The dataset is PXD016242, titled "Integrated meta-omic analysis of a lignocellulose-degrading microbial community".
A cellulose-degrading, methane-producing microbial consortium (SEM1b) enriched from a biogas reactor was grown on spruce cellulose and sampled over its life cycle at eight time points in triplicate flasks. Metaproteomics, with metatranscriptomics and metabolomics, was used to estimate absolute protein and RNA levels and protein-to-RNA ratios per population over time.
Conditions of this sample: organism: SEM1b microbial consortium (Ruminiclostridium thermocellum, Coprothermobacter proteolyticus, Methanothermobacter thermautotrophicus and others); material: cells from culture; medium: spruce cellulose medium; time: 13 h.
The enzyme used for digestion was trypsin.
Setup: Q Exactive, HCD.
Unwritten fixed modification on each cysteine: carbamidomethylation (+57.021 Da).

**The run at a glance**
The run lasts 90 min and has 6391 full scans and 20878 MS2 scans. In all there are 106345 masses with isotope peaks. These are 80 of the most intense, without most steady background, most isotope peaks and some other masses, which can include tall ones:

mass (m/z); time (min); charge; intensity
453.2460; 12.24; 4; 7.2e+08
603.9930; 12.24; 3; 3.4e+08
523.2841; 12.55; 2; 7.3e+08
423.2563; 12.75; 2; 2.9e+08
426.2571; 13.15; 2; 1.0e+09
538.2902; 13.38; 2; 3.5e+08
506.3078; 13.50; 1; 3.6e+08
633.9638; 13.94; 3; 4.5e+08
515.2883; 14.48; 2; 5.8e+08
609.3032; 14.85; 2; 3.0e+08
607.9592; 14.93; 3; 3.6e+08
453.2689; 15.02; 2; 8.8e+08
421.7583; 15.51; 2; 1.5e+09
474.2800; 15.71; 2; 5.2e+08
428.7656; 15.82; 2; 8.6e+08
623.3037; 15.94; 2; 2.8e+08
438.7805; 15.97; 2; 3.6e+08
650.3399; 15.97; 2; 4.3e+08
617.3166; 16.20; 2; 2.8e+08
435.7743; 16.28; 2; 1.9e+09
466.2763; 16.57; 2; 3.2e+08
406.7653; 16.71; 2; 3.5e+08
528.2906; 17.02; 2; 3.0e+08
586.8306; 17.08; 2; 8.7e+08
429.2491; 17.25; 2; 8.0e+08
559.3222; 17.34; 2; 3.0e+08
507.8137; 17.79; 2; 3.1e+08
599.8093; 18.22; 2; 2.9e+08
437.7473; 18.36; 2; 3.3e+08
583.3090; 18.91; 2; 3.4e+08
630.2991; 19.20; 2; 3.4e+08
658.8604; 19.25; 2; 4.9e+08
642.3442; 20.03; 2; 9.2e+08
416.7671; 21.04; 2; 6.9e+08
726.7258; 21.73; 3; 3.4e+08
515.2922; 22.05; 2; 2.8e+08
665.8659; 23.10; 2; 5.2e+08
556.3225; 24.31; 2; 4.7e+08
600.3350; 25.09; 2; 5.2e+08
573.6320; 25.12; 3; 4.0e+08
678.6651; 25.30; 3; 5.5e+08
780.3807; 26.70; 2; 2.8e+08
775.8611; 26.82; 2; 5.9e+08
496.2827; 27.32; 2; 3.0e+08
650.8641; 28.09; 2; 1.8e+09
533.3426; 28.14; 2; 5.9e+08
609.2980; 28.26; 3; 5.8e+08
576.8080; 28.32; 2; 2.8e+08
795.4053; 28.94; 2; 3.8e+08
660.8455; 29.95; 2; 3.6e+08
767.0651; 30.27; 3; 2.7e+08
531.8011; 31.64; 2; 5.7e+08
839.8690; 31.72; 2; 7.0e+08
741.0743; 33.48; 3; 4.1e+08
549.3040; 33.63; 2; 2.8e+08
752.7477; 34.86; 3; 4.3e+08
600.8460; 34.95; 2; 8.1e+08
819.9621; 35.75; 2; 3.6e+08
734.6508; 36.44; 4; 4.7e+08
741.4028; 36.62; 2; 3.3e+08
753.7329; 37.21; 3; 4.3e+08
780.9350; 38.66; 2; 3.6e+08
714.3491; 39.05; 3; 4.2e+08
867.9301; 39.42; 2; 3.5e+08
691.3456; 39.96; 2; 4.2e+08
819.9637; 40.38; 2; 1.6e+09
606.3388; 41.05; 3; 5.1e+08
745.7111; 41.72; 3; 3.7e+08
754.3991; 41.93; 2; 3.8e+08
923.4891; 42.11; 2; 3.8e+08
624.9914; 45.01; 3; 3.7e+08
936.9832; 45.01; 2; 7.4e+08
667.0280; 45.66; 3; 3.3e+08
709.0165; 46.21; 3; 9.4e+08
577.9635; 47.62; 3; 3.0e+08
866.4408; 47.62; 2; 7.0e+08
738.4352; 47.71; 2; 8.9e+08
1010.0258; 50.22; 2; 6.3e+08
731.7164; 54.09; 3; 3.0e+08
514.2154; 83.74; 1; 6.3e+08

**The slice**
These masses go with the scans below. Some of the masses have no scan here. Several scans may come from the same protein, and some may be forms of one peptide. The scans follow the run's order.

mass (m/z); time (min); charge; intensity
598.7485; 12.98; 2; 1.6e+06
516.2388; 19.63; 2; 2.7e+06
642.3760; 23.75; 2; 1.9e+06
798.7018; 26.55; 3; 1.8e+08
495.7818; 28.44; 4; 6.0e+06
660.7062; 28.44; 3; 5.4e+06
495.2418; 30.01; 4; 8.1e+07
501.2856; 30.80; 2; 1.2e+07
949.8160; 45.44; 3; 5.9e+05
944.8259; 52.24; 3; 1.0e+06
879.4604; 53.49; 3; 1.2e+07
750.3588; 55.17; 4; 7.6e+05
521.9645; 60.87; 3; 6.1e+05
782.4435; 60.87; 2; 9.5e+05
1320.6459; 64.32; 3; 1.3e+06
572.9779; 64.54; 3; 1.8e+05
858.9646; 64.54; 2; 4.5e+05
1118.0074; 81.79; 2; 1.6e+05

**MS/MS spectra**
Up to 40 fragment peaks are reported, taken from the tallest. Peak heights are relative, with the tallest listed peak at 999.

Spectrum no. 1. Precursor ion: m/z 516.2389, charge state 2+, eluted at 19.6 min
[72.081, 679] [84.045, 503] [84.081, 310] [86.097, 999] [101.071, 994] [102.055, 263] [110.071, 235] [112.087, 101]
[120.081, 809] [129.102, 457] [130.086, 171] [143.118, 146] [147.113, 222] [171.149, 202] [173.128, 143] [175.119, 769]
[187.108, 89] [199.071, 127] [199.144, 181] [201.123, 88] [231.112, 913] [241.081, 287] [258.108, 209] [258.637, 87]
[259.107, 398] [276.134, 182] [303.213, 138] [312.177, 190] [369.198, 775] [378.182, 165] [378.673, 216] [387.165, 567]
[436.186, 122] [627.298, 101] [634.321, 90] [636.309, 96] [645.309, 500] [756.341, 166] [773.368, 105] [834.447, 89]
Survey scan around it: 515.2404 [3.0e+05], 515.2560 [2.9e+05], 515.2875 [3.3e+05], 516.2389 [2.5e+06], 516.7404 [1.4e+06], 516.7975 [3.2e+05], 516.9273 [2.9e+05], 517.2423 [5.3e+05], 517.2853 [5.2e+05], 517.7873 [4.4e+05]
Interpretation: [-17.0265]-QFQEFGHR
ID confidence: very likely, 95%
What each peak is:
84.045  a1
101.071  immonium Q
102.055  immonium E
110.071  immonium H
112.087  immonium R-NH3
120.081  immonium F
175.119  y1
231.112  a2
258.108  internal QE
258.637  y4++
259.107  b2
276.134  internal FQ
312.177  y2
369.198  y3
378.182  y6-H2O++
378.673  y6-NH3++
387.165  b3
627.298  y5-H2O
645.309  y5
756.341  y6-NH3
773.368  y6

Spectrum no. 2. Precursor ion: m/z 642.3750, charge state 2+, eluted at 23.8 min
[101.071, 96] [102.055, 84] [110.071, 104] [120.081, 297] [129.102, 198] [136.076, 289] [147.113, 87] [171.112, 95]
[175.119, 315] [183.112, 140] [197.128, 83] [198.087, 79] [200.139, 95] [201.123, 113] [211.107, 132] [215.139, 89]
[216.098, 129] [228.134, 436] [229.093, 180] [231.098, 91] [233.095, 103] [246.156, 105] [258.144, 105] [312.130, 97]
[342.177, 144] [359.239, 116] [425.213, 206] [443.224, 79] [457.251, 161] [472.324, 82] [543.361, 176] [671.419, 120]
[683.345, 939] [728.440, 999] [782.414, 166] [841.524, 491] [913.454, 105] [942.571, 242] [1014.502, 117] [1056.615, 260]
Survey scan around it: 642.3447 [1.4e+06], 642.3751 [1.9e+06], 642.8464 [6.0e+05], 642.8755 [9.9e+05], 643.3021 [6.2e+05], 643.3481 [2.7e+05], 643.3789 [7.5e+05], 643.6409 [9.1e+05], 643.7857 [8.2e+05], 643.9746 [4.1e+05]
Interpretation: INNTIGQALLAR
ID confidence: near certain, 99%
What each peak is:
101.071  immonium Q
175.119  y1
197.128  internal TI-H2O
198.087  internal NT-H2O
200.139  a2
211.107  b2-NH3
215.139  internal TI
216.098  internal NT
228.134  b2
229.093  internal NN
246.156  y2
342.177  b3
359.239  y3
425.213  b4-H2O
443.224  b4
472.324  y4
543.361  y5
671.419  y6
728.440  y7
841.524  y8
942.571  y9
1056.615  y10
Apparently also in the isolation window: IGVTMVPEGPAGR [z=2] - b2 171.112, y5 457.251, y7 683.345, y8 782.414, y9 913.454, y10 1014.502

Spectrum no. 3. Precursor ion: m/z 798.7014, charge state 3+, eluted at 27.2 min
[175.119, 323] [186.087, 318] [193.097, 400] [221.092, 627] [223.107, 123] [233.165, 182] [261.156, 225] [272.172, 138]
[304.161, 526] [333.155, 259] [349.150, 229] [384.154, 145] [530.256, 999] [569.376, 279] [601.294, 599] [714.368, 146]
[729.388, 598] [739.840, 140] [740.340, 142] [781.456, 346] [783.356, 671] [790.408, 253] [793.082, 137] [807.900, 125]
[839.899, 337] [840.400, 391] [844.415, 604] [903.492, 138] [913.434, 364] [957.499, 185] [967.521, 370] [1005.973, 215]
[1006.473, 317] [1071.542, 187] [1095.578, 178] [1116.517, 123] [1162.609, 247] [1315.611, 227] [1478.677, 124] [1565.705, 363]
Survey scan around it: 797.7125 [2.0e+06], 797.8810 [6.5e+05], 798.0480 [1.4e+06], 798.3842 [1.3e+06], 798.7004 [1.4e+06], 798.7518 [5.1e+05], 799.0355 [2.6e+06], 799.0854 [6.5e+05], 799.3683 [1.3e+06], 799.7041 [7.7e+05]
Interpretation: no confident match

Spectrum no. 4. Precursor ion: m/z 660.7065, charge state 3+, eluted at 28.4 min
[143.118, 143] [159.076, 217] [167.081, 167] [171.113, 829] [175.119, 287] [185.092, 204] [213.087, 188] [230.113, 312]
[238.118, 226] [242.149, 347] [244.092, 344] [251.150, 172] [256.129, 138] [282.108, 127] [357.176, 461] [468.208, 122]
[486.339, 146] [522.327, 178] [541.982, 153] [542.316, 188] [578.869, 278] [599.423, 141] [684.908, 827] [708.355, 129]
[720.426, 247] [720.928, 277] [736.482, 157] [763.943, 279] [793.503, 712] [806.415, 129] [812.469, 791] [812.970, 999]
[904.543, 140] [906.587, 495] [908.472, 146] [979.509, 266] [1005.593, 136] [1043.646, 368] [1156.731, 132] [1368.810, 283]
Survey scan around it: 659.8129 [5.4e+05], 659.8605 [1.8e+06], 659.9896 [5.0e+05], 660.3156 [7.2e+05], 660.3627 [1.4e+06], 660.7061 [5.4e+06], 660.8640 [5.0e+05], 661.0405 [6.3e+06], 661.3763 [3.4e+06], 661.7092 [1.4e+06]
Interpretation: LGADPSAPDLHLGHLVVLR
ID confidence: near certain, 99%
What each peak is:
143.118  a2
159.076  internal SA
167.081  internal PS-H2O
171.113  b2
175.119  y1
185.092  internal PS
213.087  internal DP
238.118  internal PSA-H2O
242.149  b3
244.092  internal GAD
251.150  internal LH
256.129  internal PSA
357.176  b4
468.208  internal PSAPD
486.339  y4
522.327  y9++
578.869  y10++
599.423  y5
684.908  y12++
720.426  y13++
720.928  y13++ M+1
736.482  y6
763.943  y14++
793.503  y7
812.469  y15++
812.970  y15++ M+1
906.587  y8
1043.646  y9
1156.731  y10
1368.810  y12

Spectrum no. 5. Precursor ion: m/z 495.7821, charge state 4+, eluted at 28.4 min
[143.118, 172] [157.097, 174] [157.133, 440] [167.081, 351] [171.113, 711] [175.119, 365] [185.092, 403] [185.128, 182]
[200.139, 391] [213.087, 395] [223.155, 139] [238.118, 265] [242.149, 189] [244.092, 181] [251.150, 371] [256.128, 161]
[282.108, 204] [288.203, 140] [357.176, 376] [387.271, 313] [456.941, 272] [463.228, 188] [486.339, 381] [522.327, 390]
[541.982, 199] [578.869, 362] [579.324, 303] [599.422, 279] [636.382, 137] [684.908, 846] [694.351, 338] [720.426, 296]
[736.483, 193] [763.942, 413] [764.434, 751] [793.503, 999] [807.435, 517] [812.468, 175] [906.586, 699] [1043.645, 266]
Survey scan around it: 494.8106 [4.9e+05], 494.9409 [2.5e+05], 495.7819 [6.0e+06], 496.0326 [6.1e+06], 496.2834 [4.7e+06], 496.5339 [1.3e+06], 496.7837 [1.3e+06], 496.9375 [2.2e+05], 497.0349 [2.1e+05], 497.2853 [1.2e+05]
Same neutral mass as scan 4, at another charge and at about the same time. The peaks in common include scan 4's y8, y9, y9++, y10++, y12++, y13++, y14++ and y15++.
Interpretation: LGADPSAPDLHLGHLVVLR
ID confidence: near certain, 99%
What each peak is:
143.118  a2
157.097  internal PS-CO
167.081  internal PS-H2O
171.113  b2
175.119  y1
185.092  internal PS
213.087  internal DP
223.155  internal LH-CO
238.118  internal PSA-H2O
242.149  b3
244.092  internal GAD
251.150  internal LH
256.128  internal PSA
288.203  y2
357.176  b4
387.271  y3
456.941  y12+++
463.228  internal PDLH
486.339  y4
522.327  y9++
541.982  y15+++
578.869  y10++
599.422  y5
636.382  y11++
684.908  y12++
720.426  y13++
736.483  y6
763.942  y14++
793.503  y7
812.468  y15++
906.586  y8
1043.645  y9

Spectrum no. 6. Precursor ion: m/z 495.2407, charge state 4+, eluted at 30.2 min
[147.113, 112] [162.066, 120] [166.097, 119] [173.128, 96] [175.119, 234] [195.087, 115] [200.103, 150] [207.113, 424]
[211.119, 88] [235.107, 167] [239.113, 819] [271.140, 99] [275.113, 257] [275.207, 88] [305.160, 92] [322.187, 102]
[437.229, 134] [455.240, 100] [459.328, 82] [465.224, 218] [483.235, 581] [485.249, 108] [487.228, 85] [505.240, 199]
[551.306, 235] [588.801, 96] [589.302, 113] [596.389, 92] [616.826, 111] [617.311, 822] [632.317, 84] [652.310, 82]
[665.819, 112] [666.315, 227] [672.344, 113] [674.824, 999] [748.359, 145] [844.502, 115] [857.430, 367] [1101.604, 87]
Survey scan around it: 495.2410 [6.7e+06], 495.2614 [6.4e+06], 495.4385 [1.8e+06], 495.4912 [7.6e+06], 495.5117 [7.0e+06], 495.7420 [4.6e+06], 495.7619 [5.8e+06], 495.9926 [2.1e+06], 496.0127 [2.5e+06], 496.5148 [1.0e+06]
Interpretation: none found

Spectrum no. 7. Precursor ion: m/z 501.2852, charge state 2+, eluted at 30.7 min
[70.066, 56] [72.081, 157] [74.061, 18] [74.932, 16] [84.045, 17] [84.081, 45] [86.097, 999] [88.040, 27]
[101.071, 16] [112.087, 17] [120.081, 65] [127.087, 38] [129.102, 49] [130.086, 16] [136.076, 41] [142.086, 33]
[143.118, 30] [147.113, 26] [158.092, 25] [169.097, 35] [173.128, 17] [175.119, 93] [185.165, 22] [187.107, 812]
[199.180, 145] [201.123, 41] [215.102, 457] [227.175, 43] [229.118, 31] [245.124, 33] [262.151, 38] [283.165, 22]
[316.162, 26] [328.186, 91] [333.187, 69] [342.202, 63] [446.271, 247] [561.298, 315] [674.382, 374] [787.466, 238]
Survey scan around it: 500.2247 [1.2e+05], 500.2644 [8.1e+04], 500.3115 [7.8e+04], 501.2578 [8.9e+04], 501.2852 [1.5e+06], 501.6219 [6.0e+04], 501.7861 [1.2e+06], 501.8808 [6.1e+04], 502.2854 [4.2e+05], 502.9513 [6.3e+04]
Interpretation: DVILN[+0.9840]LASR
ID confidence: near certain, 99%
What each peak is:
72.081  immonium V
86.097  immonium L/I
88.040  a1
112.087  immonium R-NH3
158.092  y1-NH3
175.119  y1
187.107  a2
199.180  internal IL-CO
201.123  internal LN[+0.9840]-CO
215.102  b2
227.175  internal IL
229.118  internal LN[+0.9840]
245.124  y2-NH3
262.151  y2
316.162  y3-NH3
328.186  b3
333.187  y3
342.202  internal ILN[+0.9840]
446.271  y4
561.298  y5
674.382  y6
787.466  y7

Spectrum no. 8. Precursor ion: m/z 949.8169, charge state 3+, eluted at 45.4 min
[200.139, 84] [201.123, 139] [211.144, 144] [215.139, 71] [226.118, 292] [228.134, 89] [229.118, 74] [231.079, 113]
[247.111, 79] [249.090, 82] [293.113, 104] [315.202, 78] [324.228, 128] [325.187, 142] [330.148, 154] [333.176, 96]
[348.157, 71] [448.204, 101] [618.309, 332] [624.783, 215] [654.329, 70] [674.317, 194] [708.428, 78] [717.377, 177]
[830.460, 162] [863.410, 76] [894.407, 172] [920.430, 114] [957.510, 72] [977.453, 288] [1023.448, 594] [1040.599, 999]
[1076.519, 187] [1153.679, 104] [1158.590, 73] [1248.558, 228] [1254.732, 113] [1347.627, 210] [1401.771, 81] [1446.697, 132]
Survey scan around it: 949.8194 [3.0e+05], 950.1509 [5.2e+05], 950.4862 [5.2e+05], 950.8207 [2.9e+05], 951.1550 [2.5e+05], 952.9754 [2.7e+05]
Interpretation: DLQQSHGQEPQVVM[+15.9949]TLPLLVGLDGEK
ID confidence: very likely, 90%
What each peak is:
200.139  internal QV-CO
201.123  a2
211.144  internal LP
215.139  internal TL
226.118  internal PQ
228.134  internal QV
229.118  b2
231.079  internal M[+15.9949]T-H2O
247.111  internal VM[+15.9949]
249.090  internal M[+15.9949]T
324.228  internal LPL
325.187  internal PQV
330.148  internal VM[+15.9949]T-H2O
333.176  y3
348.157  internal VM[+15.9949]T
448.204  y4
618.309  y6
624.783  b11++
674.317  b12++
717.377  y7
830.460  y8
894.407  b8
1023.448  b9
1040.599  y10
1153.679  y11
1248.558  b11
1254.732  y12
1347.627  b12
1401.771  y13
1446.697  b13

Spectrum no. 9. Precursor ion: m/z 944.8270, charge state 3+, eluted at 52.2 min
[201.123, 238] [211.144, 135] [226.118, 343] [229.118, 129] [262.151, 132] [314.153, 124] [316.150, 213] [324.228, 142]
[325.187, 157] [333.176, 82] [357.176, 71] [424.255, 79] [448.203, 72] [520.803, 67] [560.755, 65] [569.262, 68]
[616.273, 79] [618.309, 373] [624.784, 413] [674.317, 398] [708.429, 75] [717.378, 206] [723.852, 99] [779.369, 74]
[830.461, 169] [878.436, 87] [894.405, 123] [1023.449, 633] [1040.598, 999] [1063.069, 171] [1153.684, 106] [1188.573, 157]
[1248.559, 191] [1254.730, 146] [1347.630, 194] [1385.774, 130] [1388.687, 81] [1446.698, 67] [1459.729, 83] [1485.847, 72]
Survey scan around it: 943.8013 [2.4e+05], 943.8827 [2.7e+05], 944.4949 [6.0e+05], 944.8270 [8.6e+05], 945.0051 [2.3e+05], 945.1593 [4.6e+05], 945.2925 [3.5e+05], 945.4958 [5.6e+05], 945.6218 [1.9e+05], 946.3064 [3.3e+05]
Interpretation: DLQQSHGQEPQVVMTLPLLVGLDGEK at M+1
ID confidence: near certain, 99%
What each peak is:
201.123  a2
211.144  internal LP
226.118  internal PQ
229.118  b2
316.150  y3-NH3
324.228  internal LPL
325.187  internal PQV
333.176  y3
357.176  b3
424.255  internal PQVV
448.203  y4
520.803  y10++
560.755  b10++
616.273  b11-NH3++
618.309  y6
624.784  b11++
674.317  b12++
717.378  y7
723.852  b13++
830.461  y8
894.405  b8
1023.449  b9
1040.598  y10
1153.684  y11
1248.559  b11
1254.730  y12
1347.630  b12
1385.774  y13
1446.698  b13

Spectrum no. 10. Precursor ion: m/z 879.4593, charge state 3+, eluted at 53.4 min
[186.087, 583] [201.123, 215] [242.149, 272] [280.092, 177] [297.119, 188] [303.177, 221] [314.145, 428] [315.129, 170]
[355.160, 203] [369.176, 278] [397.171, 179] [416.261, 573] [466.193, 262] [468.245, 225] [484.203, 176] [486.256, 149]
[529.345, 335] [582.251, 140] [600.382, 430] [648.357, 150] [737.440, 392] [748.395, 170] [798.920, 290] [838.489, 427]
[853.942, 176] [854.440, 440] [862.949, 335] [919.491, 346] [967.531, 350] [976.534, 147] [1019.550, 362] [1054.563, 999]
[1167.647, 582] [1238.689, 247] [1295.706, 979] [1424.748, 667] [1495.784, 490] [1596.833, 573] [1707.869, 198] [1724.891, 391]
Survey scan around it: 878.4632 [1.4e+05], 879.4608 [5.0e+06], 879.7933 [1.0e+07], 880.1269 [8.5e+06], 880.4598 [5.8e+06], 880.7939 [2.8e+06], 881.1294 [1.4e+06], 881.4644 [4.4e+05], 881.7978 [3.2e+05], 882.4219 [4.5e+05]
Interpretation: NAQDGISLIQTAEGALSETHAILQR
ID confidence: likely, 75%
What each peak is:
186.087  b2
201.123  internal IS
242.149  internal IQ
297.119  b3-NH3
303.177  y2
314.145  b3
315.129  internal AQD
416.261  y3
529.345  y4
582.251  b6-NH3
600.382  y5
648.357  y12++
737.440  y6
748.395  y14++
798.920  y15++
838.489  y7
853.942  y16-H2O++
854.440  y16-NH3++
862.949  y16++
919.491  y17++
967.531  y8
1019.550  y19++
1054.563  y9
1167.647  y10
1238.689  y11
1295.706  y12
1424.748  y13
1495.784  y14
1596.833  y15
1707.869  y16-NH3
1724.891  y16

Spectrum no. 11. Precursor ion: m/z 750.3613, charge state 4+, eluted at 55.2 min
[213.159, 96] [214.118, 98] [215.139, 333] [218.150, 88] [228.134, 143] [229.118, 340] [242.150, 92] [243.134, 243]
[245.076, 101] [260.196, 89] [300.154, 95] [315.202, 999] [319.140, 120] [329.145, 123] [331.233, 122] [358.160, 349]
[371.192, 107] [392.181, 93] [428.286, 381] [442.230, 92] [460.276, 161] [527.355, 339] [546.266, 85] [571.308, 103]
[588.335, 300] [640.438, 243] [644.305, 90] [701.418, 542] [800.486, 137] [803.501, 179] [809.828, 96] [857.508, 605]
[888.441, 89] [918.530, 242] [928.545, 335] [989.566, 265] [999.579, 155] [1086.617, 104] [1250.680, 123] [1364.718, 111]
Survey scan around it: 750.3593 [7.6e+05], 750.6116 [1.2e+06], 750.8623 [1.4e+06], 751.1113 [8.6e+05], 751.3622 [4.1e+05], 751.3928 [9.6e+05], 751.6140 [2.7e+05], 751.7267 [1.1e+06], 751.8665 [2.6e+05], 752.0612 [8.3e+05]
Interpretation: no confident match

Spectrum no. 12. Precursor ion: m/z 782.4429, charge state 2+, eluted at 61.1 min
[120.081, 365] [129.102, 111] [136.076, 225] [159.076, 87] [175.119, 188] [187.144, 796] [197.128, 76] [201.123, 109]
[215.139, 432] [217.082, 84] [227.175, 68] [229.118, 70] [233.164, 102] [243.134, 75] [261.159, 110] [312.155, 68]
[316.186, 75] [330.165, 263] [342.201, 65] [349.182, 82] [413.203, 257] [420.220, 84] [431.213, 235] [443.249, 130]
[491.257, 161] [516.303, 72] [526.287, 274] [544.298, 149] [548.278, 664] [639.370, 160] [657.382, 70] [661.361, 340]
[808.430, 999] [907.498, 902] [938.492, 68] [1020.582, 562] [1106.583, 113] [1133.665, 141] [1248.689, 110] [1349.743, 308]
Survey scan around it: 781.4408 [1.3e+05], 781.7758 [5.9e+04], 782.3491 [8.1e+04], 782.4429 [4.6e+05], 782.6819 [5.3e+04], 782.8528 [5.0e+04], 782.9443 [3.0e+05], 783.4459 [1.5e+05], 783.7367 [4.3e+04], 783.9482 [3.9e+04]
Interpretation: TITDLLVFIGAASSR
ID confidence: near certain, 99%
What each peak is:
120.081  immonium F
159.076  internal AS
175.119  y1
187.144  a2
197.128  b2-H2O
201.123  internal DL-CO
215.139  b2
217.082  internal TD
227.175  internal LL
229.118  internal DL
233.164  internal FI-CO
261.159  internal FI
312.155  internal ITD-H2O
316.186  b3
330.165  internal ITD
342.201  internal DLL
349.182  y3
413.203  b4-H2O
420.220  y4
431.213  b4
443.249  internal ITDL
491.257  y5
516.303  a5
526.287  b5-H2O
544.298  b5
548.278  y6
639.370  b6-H2O
657.382  b6
661.361  y7
808.430  y8
907.498  y9
1020.582  y10
1133.665  y11
1248.689  y12
1349.743  y13

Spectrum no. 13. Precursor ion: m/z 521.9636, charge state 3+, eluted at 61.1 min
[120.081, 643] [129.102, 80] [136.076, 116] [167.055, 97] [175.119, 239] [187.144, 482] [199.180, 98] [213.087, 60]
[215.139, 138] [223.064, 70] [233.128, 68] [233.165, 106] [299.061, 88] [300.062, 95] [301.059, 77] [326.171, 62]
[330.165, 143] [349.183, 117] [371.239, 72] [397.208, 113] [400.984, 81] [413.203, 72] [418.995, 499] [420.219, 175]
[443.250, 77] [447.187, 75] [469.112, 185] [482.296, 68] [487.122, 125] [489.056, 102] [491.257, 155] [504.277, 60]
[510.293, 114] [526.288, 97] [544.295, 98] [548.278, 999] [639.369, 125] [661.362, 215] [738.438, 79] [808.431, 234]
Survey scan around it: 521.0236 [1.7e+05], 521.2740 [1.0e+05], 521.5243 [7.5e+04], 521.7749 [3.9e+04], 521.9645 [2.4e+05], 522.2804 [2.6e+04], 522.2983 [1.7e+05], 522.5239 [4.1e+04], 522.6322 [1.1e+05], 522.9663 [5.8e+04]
Same neutral mass as scan 12, at another charge and at about the same time. Shared peaks include that scan's b5, y1, y3, y4, y5, y6, y7 and y8.
Interpretation: TITDLLVFIGAASSR
ID confidence: near certain, 99%
What each peak is:
120.081  immonium F
175.119  y1
187.144  a2
215.139  b2
330.165  internal ITD
349.183  y3
413.203  b4-H2O
420.219  y4
443.250  internal ITDL
491.257  y5
526.288  b5-H2O
544.295  b5
548.278  y6
639.369  b6-H2O
661.362  y7
738.438  b7-H2O
808.431  y8

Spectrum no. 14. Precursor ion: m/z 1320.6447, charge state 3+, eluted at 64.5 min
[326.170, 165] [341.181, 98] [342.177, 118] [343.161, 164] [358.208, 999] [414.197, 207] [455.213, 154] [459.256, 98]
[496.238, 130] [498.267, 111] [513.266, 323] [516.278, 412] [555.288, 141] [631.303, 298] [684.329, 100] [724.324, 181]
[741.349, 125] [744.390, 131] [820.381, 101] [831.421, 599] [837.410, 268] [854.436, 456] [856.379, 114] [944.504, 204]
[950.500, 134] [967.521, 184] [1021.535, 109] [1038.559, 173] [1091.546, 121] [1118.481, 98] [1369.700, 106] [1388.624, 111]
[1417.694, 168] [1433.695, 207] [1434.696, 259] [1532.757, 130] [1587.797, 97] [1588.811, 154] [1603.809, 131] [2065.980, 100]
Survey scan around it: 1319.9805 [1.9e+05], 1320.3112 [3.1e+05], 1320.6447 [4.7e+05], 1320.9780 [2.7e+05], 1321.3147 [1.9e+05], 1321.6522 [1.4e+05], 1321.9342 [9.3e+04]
Interpretation: not identified

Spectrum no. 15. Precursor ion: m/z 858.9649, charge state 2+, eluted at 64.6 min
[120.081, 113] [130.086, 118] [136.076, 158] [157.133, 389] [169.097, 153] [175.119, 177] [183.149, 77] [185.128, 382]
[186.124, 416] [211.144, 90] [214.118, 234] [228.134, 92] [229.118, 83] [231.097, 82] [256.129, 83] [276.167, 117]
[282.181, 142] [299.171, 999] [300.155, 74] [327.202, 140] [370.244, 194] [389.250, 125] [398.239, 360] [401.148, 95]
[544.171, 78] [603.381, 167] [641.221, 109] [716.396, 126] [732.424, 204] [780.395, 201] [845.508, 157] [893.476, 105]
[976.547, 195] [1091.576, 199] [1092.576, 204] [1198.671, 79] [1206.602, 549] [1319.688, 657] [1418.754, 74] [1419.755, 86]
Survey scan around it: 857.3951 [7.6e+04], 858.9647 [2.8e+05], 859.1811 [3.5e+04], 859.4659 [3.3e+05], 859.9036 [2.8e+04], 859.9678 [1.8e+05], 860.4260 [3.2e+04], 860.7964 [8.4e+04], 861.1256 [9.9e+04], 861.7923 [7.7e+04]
Interpretation: AINVIDDMLETIITR
ID confidence: near certain, 99%
What each peak is:
157.133  a2
175.119  y1
185.128  b2
186.124  internal NV-CO
214.118  internal NV
228.134  internal IN
229.118  internal ID
231.097  internal ET
276.167  y2
299.171  b3
327.202  internal INV
370.244  a4
389.250  y3
398.239  b4
603.381  y5
732.424  y6
845.508  y7
976.547  y8
1091.576  y9
1092.576  y9 M+1
1206.602  y10
1319.688  y11
1418.754  y12
1419.755  y12 M+1

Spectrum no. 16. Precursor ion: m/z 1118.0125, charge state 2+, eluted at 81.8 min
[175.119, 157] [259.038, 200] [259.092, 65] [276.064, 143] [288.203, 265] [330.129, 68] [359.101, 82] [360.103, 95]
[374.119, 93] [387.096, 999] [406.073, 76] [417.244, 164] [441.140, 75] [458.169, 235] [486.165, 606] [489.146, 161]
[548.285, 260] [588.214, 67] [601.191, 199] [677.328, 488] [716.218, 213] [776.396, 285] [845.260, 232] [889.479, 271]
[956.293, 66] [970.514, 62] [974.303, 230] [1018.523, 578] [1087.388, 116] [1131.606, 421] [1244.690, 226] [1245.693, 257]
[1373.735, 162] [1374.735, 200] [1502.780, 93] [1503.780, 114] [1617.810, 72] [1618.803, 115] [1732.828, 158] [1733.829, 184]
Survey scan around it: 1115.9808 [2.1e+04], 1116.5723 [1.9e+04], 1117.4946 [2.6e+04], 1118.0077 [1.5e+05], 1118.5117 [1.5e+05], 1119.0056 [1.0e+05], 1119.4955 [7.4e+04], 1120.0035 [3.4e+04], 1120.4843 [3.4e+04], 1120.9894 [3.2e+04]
Interpretation: no confident match

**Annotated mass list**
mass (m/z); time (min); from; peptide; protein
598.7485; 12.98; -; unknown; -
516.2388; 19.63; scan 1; [-17.0265]-QFQEFGHR; tyrS
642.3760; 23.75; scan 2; INNTIGQALLAR; trpB1
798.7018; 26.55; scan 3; unknown; -
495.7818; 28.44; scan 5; LGADPSAPDLHLGHLVVLR; tyrS
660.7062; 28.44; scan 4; LGADPSAPDLHLGHLVVLR; tyrS
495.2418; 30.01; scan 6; unknown; -
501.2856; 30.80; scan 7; DVILN[+0.9840]LASR; tyrS
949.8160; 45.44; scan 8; DLQQSHGQEPQVVM[+15.9949]TLPLLVGLDGEK; tyrS
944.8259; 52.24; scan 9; DLQQSHGQEPQVVMTLPLLVGLDGEK at M+1; tyrS
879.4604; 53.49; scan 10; NAQDGISLIQTAEGALSETHAILQR (uncertain); -
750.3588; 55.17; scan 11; unknown; -
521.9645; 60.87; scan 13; TITDLLVFIGAASSR; tyrS
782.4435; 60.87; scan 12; TITDLLVFIGAASSR; tyrS
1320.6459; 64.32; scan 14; unknown; -
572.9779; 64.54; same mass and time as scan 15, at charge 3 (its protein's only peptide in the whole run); AINVIDDMLETIITR; flgK (rests on one peptide)
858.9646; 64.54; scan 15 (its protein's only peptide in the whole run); AINVIDDMLETIITR; flgK (rests on one peptide)
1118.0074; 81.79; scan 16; unknown; -

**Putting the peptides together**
- Scans 1, 4, 5, 7, 8, 9, 12 and 13: 5 peptides of Tyrosine--tRNA ligase (tyrS, B5Y9R1, Coprothermobacter proteolyticus). These scans cover residues 41-59, 63-70, 136-144, 204-229 and 339-353 of its 398 residues.